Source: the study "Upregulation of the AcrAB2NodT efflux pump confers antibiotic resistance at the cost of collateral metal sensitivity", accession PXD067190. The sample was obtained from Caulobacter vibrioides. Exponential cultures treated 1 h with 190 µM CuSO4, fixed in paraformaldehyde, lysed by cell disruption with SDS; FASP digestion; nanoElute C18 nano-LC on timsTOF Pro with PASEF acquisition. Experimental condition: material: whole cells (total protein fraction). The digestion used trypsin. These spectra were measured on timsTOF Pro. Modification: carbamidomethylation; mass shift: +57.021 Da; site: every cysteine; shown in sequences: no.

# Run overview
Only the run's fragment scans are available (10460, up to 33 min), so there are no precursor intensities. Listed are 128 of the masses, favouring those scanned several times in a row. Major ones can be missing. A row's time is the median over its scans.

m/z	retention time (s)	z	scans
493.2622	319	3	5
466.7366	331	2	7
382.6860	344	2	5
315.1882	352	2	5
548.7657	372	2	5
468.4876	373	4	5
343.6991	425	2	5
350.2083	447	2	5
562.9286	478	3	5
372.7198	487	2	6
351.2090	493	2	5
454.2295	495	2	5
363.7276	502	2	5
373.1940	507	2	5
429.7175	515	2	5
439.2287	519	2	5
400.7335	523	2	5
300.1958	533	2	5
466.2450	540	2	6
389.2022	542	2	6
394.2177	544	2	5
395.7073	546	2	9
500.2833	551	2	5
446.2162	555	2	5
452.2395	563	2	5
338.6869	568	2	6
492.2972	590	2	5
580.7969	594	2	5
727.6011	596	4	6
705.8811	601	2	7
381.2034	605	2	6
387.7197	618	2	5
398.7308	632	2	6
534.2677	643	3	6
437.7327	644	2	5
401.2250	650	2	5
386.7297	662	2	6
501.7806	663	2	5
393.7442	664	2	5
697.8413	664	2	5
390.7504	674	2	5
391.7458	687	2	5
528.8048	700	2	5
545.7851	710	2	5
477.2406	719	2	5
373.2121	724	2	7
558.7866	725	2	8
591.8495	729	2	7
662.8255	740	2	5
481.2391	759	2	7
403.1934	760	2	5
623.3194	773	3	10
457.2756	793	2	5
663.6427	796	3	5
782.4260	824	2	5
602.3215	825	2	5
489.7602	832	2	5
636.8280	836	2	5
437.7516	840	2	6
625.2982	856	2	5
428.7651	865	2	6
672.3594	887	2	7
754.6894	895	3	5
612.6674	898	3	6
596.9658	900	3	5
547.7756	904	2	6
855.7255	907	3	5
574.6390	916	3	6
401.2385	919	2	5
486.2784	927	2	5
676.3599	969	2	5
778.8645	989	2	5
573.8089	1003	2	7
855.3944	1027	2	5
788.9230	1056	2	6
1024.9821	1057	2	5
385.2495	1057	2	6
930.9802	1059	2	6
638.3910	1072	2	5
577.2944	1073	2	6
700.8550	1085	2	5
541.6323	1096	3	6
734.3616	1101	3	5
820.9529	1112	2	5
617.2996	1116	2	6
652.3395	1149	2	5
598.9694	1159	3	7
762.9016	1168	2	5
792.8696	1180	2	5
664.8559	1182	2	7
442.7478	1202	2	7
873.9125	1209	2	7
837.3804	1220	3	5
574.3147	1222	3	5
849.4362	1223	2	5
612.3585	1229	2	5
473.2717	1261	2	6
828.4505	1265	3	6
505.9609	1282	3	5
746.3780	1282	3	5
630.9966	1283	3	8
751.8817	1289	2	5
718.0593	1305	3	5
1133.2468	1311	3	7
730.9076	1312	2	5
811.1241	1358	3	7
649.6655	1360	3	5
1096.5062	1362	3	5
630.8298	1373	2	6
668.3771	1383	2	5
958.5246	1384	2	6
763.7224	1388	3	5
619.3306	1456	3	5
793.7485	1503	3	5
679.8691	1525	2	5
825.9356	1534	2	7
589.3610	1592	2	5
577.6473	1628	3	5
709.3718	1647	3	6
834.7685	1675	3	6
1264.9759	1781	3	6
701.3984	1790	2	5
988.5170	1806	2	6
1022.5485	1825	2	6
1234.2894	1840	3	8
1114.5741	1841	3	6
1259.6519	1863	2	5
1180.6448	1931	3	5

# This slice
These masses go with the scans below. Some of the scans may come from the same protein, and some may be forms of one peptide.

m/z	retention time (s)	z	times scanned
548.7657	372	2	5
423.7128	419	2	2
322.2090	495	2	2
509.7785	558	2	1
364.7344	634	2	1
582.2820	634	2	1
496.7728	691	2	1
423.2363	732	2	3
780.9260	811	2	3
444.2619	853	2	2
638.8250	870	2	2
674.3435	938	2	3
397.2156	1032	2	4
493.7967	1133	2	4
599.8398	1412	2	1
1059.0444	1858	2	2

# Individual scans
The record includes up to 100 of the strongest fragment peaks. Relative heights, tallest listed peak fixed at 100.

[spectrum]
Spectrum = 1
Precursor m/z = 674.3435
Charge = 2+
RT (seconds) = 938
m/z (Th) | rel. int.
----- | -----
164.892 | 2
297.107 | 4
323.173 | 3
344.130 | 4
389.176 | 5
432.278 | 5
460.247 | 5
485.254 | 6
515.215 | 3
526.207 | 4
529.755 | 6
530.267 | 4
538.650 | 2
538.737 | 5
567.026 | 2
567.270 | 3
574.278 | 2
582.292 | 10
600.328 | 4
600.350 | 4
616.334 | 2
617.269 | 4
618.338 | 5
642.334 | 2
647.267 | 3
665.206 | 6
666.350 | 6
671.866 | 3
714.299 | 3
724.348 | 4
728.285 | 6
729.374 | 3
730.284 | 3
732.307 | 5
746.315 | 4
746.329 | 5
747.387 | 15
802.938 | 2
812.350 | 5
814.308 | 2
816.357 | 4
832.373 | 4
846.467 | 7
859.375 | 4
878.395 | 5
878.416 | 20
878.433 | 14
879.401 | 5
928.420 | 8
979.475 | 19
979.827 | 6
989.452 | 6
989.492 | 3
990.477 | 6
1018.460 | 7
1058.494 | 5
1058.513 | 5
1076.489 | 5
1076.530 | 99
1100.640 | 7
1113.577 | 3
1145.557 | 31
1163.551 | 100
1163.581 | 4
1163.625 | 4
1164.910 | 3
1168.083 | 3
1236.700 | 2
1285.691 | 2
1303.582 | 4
Explained peaks:
- y4, 432.278
- y10-H2O++, 529.755
- y11++, 582.292
- y6-H2O, 600.328
- y6, 618.338
- y7-H2O, 729.374
- y7, 747.387
- b8, 859.375
- y8, 878.433
- y9, 979.475
- y10-H2O, 1058.513
- y10, 1076.530
- y11-H2O, 1145.557
- y11, 1163.551
Interpretation: ALSPTMEEGTLAK
Probability correct: 99%
Not ruled out: none found
Protein: Acetyltransferase component of pyruvate dehydrogenase complex (CC_1729, Q9A7J4)

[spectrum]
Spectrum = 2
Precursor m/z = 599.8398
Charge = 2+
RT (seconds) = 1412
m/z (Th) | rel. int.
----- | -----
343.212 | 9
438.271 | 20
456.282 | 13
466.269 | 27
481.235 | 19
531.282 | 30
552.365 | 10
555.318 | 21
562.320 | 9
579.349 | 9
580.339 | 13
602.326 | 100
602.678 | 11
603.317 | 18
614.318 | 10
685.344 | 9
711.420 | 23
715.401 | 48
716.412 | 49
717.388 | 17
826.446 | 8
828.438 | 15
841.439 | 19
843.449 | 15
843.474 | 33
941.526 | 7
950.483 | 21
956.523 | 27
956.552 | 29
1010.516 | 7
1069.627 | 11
Explained peaks:
- b4-H2O, 466.269
- y5, 531.282
- b5-H2O, 579.349
- b5-NH3, 580.339
- y6, 602.326
- y7, 715.401
- y8-NH3, 826.446
- y8, 843.474
- y9, 956.552
- y10, 1069.627
Interpretation: ELLQIADAVAR
Probability correct: 99%
Not ruled out: none found
Protein: Transcription termination/antitermination protein NusA (nusA, Q9AC23)

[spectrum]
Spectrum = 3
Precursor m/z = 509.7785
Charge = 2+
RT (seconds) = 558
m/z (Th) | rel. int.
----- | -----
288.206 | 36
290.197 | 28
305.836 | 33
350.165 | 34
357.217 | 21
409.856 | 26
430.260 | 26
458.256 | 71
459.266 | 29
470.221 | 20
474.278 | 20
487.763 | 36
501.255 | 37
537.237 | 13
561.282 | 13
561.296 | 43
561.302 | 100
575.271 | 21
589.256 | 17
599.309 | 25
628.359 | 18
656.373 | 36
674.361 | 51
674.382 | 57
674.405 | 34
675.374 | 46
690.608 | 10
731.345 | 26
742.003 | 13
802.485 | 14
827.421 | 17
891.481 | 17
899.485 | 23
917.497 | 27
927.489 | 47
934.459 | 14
Explained peaks: -
Interpretation: unassigned

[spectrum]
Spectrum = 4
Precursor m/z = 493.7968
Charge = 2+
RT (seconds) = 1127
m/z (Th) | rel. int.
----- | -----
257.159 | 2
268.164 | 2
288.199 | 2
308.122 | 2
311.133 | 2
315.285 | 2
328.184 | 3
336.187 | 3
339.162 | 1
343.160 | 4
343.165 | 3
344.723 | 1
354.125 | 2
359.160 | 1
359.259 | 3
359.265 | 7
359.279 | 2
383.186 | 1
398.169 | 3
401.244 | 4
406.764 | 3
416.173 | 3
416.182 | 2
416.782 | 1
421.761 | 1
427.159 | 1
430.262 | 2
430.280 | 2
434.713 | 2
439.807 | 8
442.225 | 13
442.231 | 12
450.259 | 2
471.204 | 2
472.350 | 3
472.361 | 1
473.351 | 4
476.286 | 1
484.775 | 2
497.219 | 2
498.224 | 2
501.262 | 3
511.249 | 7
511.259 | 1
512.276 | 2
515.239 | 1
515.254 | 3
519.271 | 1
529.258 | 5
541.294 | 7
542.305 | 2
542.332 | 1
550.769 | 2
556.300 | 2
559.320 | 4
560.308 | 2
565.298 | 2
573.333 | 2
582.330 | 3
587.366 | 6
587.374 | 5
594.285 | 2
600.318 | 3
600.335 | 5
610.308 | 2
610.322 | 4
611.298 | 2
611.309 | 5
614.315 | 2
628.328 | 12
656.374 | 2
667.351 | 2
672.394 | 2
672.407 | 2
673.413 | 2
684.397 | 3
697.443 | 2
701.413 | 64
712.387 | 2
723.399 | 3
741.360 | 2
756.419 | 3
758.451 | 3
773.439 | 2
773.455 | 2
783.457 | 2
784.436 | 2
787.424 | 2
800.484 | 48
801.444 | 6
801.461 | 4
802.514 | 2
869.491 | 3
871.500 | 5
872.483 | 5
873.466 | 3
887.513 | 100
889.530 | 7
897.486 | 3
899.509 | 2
Explained peaks:
- b3-H2O, 268.164
- DIV internal, 328.184
- NDI internal, 343.160
- y3, 359.265
- b4-NH3, 383.186
- SVND internal, 416.173
- VNDI internal, 442.225
- y4, 472.350
- b5-NH3, 498.224
- b5, 515.239
- y5, 587.374
- a6, 600.335
- b6-H2O, 610.322
- b6-NH3, 611.309
- b6, 628.328
- y6-NH3, 684.397
- y6, 701.413
- y7-NH3, 783.457
- y7, 800.484
- y8, 887.513
Interpretation: VSVNDIVIK
Probability correct: 99%
Not ruled out: none found
Protein: Acetyltransferase component of pyruvate dehydrogenase complex (CC_1729, Q9A7J4)

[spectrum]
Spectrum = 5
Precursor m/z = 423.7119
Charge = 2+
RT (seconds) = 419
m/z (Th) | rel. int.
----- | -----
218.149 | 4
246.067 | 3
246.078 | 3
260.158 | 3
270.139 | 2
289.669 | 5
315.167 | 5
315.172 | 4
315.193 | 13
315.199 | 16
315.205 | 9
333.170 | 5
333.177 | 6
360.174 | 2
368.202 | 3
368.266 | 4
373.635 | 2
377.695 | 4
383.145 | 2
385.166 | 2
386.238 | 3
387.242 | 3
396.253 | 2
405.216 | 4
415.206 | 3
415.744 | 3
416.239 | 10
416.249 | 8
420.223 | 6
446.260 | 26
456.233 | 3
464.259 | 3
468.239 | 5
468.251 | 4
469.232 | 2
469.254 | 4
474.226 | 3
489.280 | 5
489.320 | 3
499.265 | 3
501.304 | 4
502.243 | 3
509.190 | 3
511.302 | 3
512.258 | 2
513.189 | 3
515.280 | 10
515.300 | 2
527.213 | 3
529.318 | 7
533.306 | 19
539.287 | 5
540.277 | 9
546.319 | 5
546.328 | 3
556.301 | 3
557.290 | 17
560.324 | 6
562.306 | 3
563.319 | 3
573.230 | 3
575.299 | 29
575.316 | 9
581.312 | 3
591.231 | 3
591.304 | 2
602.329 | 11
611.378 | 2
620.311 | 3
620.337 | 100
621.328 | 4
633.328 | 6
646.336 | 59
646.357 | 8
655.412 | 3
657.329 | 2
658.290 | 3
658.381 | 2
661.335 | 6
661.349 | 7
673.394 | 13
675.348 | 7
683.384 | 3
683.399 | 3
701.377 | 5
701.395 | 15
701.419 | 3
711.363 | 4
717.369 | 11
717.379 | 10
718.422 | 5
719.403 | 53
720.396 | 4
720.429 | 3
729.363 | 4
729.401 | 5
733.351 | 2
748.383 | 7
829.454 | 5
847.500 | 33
Explained peaks:
- y2, 218.149
- y3-H2O, 315.167
- y3, 333.177
- p-NH3++, 415.206
- y4, 446.260
- y5-H2O, 557.290
- y5, 575.299
- y6, 646.336
- y7, 717.379
Interpretation: EAAELDAK
Probability correct: 99%
Not ruled out: none found
Protein: Transcription termination/antitermination protein NusA (nusA, Q9AC23)
Further peaks fit a co-eluting peptide: KVGFTPAK/2 at m/z 424.25, with y3 315.199, y4 416.249, b5 533.306, y5 563.319, y6 620.337, b7 701.395, y7 719.403

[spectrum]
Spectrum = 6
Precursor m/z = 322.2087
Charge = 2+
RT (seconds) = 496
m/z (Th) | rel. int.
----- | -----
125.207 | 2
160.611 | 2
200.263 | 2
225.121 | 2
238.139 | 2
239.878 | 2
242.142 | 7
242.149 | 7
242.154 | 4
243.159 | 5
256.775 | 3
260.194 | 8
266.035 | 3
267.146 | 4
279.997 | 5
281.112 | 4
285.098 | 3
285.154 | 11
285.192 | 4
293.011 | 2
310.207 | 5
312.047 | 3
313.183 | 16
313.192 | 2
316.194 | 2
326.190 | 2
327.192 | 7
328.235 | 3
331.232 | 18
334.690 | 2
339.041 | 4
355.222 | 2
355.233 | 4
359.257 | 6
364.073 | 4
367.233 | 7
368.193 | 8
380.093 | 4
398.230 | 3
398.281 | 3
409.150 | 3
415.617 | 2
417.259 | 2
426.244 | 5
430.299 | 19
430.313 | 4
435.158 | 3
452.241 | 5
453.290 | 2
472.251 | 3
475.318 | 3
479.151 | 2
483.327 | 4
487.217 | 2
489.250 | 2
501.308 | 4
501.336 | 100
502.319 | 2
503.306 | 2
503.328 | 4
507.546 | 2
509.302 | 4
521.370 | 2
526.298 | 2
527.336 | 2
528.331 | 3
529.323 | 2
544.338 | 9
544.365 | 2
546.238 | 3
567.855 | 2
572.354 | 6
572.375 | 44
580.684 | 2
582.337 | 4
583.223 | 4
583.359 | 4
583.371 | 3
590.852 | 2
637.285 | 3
Explained peaks:
- AAV internal, 242.149
- y2, 260.194
- a4, 285.192
- b4, 313.183
- y3, 331.232
- AVAL internal, 355.233
- y4, 430.299
- y5, 501.336
- y6, 572.375
Interpretation: AAAVALK
Probability correct: 98%
Not ruled out: none found
Protein: Acetyltransferase component of pyruvate dehydrogenase complex (CC_1729, Q9A7J4)

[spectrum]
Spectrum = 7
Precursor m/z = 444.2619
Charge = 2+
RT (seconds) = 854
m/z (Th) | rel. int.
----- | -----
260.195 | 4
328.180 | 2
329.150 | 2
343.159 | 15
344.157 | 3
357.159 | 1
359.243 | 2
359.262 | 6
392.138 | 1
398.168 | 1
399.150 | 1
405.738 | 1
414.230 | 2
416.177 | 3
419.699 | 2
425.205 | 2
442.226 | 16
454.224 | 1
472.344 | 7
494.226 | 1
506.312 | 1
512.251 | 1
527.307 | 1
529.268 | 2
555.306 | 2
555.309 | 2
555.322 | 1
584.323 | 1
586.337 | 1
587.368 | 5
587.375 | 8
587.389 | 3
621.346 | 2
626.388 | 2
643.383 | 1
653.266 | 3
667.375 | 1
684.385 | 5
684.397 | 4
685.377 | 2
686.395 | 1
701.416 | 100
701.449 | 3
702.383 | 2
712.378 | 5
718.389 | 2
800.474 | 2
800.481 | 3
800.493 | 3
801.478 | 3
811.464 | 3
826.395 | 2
Compared with scan 4, this peptide measures about 99.07 Da lighter. Recurring here: that scan's y3, y4, y5, y6 and y7. Moved by the same mass: that scan's b5 to 416.177 (b4 here), b6 to 529.268 (b5 here).
Explained peaks:
- y2, 260.195
- NDI internal, 343.159
- y3, 359.262
- b4-H2O, 398.168
- b4-NH3, 399.150
- b4, 416.177
- VNDI internal, 442.226
- y4, 472.344
- b5, 529.268
- y5, 587.375
- y6-NH3, 684.397
- y6, 701.416
- y7, 800.493
Interpretation: SVNDIVIK
Probability correct: 99%
Not ruled out: none found
Protein: Acetyltransferase component of pyruvate dehydrogenase complex (CC_1729, Q9A7J4)

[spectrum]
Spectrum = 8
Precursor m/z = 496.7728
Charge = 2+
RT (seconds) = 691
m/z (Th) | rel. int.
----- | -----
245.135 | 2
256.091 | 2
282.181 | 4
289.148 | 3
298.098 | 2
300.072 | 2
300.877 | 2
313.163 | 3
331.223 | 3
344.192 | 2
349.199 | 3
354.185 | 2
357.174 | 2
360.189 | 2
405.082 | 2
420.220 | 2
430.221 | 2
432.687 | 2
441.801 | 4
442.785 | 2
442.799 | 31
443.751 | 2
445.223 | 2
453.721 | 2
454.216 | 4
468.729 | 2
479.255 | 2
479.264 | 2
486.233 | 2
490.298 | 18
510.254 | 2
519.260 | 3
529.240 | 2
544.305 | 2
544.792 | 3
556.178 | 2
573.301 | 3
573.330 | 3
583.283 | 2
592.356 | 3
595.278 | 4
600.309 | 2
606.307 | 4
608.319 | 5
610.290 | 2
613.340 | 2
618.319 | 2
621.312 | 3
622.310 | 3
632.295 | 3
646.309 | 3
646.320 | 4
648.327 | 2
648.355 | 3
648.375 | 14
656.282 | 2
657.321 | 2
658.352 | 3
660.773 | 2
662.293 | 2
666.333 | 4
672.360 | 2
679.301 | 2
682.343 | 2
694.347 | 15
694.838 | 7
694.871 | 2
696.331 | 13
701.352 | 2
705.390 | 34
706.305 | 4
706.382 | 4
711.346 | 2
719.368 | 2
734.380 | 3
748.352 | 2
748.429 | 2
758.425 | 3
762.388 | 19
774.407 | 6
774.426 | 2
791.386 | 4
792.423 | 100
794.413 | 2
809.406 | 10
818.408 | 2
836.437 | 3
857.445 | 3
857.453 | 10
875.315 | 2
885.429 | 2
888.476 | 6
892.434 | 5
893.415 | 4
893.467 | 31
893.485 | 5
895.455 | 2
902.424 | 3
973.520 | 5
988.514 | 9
Explained peaks:
- y7-H2O++, 344.192
- y4, 490.298
- y5-H2O, 573.330
- b7, 600.309
- y6, 648.375
- y7, 705.390
- y8-H2O, 774.407
- y8, 792.423
- y9, 893.467
Interpretation: VTSGGTPFVK
Probability correct: 99%
Not ruled out: none found
Protein: Band 7 domain-containing protein (CC_2536, Q9A5B4)

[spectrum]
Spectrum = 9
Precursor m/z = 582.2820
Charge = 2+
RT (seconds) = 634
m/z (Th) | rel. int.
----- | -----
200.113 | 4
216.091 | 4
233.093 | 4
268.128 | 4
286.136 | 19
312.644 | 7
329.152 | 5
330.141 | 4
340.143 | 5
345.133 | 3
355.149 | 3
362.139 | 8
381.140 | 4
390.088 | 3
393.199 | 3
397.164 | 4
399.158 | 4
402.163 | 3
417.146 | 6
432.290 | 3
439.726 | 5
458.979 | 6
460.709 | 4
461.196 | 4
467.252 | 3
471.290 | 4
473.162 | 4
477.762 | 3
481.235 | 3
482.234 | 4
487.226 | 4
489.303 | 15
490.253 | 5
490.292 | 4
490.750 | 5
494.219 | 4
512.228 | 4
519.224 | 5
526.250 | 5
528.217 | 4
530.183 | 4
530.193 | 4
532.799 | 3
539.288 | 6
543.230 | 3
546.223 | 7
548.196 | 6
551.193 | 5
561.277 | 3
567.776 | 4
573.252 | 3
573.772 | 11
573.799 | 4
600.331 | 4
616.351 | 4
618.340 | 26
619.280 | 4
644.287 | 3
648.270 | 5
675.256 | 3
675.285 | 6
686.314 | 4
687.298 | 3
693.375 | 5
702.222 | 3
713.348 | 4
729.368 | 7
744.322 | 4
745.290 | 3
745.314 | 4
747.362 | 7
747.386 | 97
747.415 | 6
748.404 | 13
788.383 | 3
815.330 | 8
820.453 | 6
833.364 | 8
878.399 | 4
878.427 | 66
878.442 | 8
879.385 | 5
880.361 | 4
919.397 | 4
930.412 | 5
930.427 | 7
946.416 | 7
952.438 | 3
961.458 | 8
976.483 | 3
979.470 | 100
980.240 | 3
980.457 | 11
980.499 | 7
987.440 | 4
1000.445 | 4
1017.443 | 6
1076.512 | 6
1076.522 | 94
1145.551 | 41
Relative to scan 1, the neutral mass is about 184.12 Da lighter. The peaks in common include that scan's y6, y7, y8, y9 and y10. Moved by the same mass: scan 1's b8 to 675.256 (b6 here).
Explained peaks:
- TM internal, 233.093
- b3-H2O, 268.128
- b3, 286.136
- TME internal, 362.139
- y4, 432.290
- y8++, 439.726
- y5-H2O, 471.290
- y9-H2O++, 481.235
- y5, 489.303
- b5-H2O, 528.217
- b5, 546.223
- p-NH3++, 573.772
- y6-H2O, 600.331
- y6, 618.340
- b6, 675.256
- y7-H2O, 729.368
- y7, 747.386
- b8-H2O, 815.330
- y8, 878.427
- b9, 946.416
- y9-H2O, 961.458
- y9, 979.470
- b10, 1017.443
- y10, 1076.522
Interpretation: SPTMEEGTLAK
Probability correct: 99%
Not ruled out: none found
Protein: Acetyltransferase component of pyruvate dehydrogenase complex (CC_1729, Q9A7J4)

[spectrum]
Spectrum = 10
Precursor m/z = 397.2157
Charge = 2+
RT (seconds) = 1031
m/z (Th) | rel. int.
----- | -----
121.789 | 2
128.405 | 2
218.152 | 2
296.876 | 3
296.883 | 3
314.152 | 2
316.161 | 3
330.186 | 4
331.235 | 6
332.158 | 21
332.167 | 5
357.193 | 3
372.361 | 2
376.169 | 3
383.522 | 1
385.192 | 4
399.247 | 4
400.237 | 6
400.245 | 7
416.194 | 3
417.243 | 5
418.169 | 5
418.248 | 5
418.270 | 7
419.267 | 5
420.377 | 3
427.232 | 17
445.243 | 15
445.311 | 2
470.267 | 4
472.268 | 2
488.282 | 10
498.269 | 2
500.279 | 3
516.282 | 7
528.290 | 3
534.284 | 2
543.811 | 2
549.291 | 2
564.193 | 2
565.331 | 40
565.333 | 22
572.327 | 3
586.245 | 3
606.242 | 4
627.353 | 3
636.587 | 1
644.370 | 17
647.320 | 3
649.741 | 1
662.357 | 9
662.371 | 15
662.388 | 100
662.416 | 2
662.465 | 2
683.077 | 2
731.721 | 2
Explained peaks:
- y2, 218.152
- PFS-H2O internal, 314.152
- y3, 331.235
- PFS internal, 332.158
- b3, 376.169
- y4, 418.270
- PFSI internal, 445.243
- PFSIA internal, 516.282
- y5, 565.333
- y6-H2O, 644.370
- b6, 647.320
- y6, 662.388
Interpretation: MPFSIAK
Probability correct: 99%
Not ruled out: none found
Protein: Transcription termination/antitermination protein NusA (nusA, Q9AC23)

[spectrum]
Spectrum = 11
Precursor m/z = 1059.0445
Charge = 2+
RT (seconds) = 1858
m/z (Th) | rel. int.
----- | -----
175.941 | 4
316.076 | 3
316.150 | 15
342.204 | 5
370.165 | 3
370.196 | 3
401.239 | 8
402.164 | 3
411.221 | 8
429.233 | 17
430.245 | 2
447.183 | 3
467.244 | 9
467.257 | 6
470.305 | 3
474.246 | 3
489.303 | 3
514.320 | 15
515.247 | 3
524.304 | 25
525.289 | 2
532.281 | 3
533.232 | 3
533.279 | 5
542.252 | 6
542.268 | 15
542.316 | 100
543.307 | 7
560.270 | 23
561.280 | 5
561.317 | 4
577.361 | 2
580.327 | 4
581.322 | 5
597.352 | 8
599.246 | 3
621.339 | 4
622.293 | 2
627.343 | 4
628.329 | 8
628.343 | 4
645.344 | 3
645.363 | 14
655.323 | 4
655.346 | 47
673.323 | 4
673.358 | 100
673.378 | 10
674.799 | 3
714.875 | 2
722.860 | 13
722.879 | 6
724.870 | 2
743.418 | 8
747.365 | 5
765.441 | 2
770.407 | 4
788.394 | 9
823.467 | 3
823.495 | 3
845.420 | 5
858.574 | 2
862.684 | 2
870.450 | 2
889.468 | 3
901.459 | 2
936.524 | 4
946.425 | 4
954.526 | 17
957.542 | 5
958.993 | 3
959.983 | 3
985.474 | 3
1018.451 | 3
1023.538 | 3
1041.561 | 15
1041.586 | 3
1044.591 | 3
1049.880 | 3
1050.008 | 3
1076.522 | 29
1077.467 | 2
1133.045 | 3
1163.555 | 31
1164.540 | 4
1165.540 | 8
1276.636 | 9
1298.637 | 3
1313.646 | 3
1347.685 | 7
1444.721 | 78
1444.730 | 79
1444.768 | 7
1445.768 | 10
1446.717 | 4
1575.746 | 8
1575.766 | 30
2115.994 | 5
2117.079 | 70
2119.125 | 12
Explained peaks:
- b3, 316.150
- IDI internal, 342.204
- a4, 401.239
- b4-H2O, 411.221
- b4, 429.233
- y5, 489.303
- a5, 514.320
- b5-H2O, 524.304
- b5, 542.316
- a6, 645.363
- b6-H2O, 655.346
- b6, 673.358
- y14++, 722.879
- b7, 770.407
- y15++, 788.394
- y17++, 901.459
- b9-H2O, 936.524
- b9, 954.526
- y18++, 958.993
- b10-H2O, 1023.538
- b10, 1041.561
- y10, 1076.522
- y11, 1163.555
- y12, 1276.636
- y13, 1347.685
- y14, 1444.730
- y15, 1575.766
- p, 2117.079
Interpretation: SIDILMPALSPTMEEGTLAK
Probability correct: 99%
Not ruled out: none found
Protein: Acetyltransferase component of pyruvate dehydrogenase complex (CC_1729, Q9A7J4)

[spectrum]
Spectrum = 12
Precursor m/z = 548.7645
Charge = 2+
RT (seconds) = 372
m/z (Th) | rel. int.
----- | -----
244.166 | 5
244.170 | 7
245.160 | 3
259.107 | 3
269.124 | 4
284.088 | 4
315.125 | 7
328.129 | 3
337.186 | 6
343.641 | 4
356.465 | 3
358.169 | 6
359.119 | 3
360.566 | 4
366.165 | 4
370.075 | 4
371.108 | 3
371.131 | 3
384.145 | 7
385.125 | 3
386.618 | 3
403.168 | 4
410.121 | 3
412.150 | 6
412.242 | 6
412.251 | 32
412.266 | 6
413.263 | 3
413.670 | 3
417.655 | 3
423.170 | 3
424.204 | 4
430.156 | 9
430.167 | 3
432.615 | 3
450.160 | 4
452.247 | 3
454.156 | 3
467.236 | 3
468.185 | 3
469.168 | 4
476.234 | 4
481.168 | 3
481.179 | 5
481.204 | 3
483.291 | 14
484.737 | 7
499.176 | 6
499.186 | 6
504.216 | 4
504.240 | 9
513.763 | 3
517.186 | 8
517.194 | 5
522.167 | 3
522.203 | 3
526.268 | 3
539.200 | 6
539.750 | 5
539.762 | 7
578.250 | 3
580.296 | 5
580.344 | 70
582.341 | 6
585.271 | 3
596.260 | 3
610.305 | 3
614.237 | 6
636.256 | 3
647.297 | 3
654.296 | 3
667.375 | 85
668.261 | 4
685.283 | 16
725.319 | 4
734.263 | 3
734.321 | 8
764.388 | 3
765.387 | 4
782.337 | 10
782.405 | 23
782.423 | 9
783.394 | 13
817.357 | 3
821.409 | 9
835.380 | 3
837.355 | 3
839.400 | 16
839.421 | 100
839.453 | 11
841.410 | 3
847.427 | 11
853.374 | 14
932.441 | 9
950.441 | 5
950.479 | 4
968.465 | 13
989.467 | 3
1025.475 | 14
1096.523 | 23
Explained peaks:
- y2, 244.166
- b4, 315.125
- PAPA internal, 337.186
- GEGD internal, 359.119
- b5-H2O, 412.150
- y4, 412.251
- b5, 430.156
- y5, 483.291
- y10++, 484.737
- b6-H2O, 499.176
- y11-H2O++, 504.240
- b6, 517.186
- p-H2O++, 539.762
- y6, 580.344
- b7, 614.237
- y7, 667.375
- b8, 685.283
- y8-H2O, 764.388
- y8-NH3, 765.387
- b9, 782.337
- y8, 782.405
- y9-H2O, 821.409
- y9, 839.421
- b10, 853.374
- y10-H2O, 950.441
- y10, 968.465
- y11, 1025.475
- p, 1096.523
Interpretation: AGEGDSPAPAPK
Probability correct: 99%
Not ruled out: none found
Protein: Acetyltransferase component of pyruvate dehydrogenase complex (CC_1729, Q9A7J4)

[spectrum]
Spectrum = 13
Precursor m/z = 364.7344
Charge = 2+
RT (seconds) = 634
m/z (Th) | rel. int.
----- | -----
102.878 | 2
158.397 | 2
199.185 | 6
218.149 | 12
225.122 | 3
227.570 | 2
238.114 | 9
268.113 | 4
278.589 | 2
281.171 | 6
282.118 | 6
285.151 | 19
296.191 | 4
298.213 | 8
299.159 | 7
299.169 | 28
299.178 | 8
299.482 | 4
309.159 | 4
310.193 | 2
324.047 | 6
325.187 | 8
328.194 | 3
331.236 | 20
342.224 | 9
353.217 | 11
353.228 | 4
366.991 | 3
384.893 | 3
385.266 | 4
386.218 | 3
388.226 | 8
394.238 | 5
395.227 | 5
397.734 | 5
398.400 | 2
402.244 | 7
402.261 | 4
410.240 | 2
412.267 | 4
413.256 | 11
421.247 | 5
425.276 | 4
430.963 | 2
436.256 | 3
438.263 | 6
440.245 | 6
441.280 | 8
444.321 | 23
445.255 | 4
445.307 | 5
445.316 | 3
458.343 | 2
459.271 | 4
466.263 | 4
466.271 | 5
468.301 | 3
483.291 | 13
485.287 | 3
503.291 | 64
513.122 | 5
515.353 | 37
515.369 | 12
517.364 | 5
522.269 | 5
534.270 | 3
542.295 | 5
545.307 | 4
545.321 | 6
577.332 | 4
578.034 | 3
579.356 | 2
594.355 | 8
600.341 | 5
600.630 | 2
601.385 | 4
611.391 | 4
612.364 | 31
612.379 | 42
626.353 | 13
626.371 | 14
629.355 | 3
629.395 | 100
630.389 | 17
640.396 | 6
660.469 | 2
Explained peaks:
- y2, 218.149
- b3, 285.151
- ALI internal, 298.213
- NAL internal, 299.169
- y3, 331.236
- y4, 444.321
- y5, 515.353
- y6-NH3, 612.379
- y6, 629.395
Interpretation: VNALIAK
Probability correct: 98%
Not ruled out: none found
Protein: Acetyltransferase component of pyruvate dehydrogenase complex (CC_1729, Q9A7J4)

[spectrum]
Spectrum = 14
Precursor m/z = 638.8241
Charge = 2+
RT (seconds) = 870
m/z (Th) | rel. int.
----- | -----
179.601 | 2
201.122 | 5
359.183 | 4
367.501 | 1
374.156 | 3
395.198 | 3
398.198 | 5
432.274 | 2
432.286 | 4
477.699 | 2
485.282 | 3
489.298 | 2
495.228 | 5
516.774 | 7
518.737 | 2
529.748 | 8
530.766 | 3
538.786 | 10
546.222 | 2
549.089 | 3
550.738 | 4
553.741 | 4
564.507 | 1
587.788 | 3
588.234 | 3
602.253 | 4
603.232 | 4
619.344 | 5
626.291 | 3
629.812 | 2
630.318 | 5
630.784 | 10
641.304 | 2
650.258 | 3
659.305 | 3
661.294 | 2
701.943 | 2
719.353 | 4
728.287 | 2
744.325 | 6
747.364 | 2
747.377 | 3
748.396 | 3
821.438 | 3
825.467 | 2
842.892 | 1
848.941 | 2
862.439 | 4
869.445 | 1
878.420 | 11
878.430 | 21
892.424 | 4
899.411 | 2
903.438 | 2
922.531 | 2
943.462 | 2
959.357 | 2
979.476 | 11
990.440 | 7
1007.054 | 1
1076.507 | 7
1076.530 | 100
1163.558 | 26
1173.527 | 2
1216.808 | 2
Against scan 1, this peptide measures about 71.04 Da lighter. The peaks in common include that scan's y4, y7, y8, y9, y10 and y11.
Explained peaks:
- b2, 201.122
- y4, 432.286
- y5, 489.298
- PTMEE internal, 588.234
- p-H2O++, 629.812
- p-NH3++, 630.318
- b6-H2O, 641.304
- b6, 659.305
- y7, 747.377
- y8, 878.430
- y9, 979.476
- y10, 1076.530
- y11, 1163.558
Interpretation: LSPTMEEGTLAK
Probability correct: 99%
Not ruled out: none found
Protein: Acetyltransferase component of pyruvate dehydrogenase complex (CC_1729, Q9A7J4)

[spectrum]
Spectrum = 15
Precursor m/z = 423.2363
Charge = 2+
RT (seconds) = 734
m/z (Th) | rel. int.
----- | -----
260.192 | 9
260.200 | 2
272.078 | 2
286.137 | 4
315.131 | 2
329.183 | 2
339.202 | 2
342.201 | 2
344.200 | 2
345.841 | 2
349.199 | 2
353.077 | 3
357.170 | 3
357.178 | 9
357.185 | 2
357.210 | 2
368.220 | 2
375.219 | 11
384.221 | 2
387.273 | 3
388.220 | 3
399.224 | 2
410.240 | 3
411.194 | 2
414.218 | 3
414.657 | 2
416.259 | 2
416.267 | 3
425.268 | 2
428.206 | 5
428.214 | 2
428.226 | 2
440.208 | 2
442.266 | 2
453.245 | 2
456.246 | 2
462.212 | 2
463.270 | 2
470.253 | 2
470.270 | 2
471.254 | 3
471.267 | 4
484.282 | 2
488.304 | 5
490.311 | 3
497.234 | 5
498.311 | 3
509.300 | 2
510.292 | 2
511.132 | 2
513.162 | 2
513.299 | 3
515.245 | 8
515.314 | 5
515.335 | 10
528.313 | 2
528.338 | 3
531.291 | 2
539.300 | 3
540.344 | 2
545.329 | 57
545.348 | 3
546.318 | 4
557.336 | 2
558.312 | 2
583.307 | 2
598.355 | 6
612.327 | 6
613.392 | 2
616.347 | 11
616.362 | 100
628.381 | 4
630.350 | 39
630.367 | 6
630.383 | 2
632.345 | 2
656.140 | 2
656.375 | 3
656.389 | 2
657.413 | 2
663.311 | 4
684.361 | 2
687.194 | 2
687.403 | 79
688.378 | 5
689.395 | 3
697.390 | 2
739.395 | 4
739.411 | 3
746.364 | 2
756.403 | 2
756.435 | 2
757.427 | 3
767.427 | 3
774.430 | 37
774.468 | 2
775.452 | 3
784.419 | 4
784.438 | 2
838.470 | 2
Explained peaks:
- y2, 260.200
- GLD internal, 286.137
- LDL internal, 342.201
- y7++, 344.200
- y3-H2O, 357.210
- y3, 375.219
- GLDL internal, 399.224
- b6-H2O, 453.245
- b6, 471.254
- y4, 488.304
- y5-NH3, 528.313
- y5, 545.329
- y6-H2O, 598.355
- y6, 616.362
- y7, 687.403
- y8-H2O, 756.435
- y8, 774.430
Interpretation: ASAAGLDLK
Probability correct: 99%
Not ruled out: none found
Protein: Acetyltransferase component of pyruvate dehydrogenase complex (CC_1729, Q9A7J4)

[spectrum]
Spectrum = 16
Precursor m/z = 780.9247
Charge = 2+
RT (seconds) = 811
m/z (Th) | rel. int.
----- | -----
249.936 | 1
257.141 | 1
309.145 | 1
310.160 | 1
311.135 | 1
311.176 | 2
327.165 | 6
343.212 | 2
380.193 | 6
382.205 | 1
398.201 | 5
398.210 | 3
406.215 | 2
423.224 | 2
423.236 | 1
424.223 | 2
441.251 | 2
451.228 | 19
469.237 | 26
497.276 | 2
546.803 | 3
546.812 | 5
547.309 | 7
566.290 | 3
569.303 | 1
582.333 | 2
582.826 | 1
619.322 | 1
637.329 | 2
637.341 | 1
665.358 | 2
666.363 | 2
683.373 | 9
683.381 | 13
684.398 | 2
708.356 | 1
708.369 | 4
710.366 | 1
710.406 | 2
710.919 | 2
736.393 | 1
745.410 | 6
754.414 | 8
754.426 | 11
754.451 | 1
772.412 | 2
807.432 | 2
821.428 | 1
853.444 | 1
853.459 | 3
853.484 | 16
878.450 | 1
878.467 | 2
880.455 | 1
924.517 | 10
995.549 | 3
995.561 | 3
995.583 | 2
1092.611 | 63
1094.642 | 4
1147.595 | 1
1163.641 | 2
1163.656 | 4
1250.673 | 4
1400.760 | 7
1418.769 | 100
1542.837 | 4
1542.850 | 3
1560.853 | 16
Explained peaks:
- b4, 311.176
- APAS internal, 327.165
- y3, 343.212
- b5-H2O, 380.193
- b5, 398.201
- b6-H2O, 451.228
- b6, 469.237
- y12++, 546.812
- y12++ 13C, 547.309
- b7, 566.290
- y6-NH3, 569.303
- y13++, 582.333
- b8-H2O, 619.322
- b8, 637.329
- y7-NH3, 666.363
- y7, 683.381
- b9, 708.369
- y17-H2O++, 736.393
- y17++, 745.410
- y8, 754.426
- p-NH3++, 772.412
- b10, 807.432
- y9, 853.484
- b11, 878.467
- y10, 924.517
- y11, 995.561
- y12, 1092.611
- b14, 1147.595
- y13, 1163.656
- y14, 1250.673
- y16-H2O, 1400.760
- y16, 1418.769
- p, 1560.853
Interpretation: AAPASAPAAVAPTAAAPR
Probability correct: 99%
Not ruled out: none found
Protein: Acetyltransferase component of pyruvate dehydrogenase complex (CC_1729, Q9A7J4)

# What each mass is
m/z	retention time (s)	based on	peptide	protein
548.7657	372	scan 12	AGEGDSPAPAPK	Acetyltransferase component of pyruvate dehydrogenase complex (Q9A7J4)
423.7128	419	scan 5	EAAELDAK	nusA
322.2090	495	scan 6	AAAVALK	Acetyltransferase component of pyruvate dehydrogenase complex (Q9A7J4)
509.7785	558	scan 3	no label	-
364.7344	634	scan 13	VNALIAK	Acetyltransferase component of pyruvate dehydrogenase complex (Q9A7J4)
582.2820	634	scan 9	SPTMEEGTLAK	Acetyltransferase component of pyruvate dehydrogenase complex (Q9A7J4)
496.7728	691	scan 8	VTSGGTPFVK	Band 7 domain-containing protein (Q9A5B4)
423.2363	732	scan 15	ASAAGLDLK	Acetyltransferase component of pyruvate dehydrogenase complex (Q9A7J4)
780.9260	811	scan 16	AAPASAPAAVAPTAAAPR	Acetyltransferase component of pyruvate dehydrogenase complex (Q9A7J4)
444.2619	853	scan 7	SVNDIVIK	Acetyltransferase component of pyruvate dehydrogenase complex (Q9A7J4)
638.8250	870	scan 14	LSPTMEEGTLAK	Acetyltransferase component of pyruvate dehydrogenase complex (Q9A7J4)
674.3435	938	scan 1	ALSPTMEEGTLAK	Acetyltransferase component of pyruvate dehydrogenase complex (Q9A7J4)
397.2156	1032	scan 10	MPFSIAK	nusA
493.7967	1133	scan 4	VSVNDIVIK	Acetyltransferase component of pyruvate dehydrogenase complex (Q9A7J4)
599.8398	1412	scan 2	ELLQIADAVAR	nusA
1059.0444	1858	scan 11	SIDILMPALSPTMEEGTLAK	Acetyltransferase component of pyruvate dehydrogenase complex (Q9A7J4)

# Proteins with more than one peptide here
- Scans 1, 4, 6, 7, 9, 11, 12, 13, 14, 15 and 16: 11 peptides of Acetyltransferase component of pyruvate dehydrogenase complex (CC_1729, Q9A7J4). These scans cover residues 2-21, 70-76, 78-89, 134-142, 170-187 and 257-272 of its 428 residues.
- Scans 2, 5 and 10: 3 peptides of Transcription termination/antitermination protein NusA (nusA, Q9AC23). These scans cover residues 11-21, 85-91 and 426-433 of its 548 residues.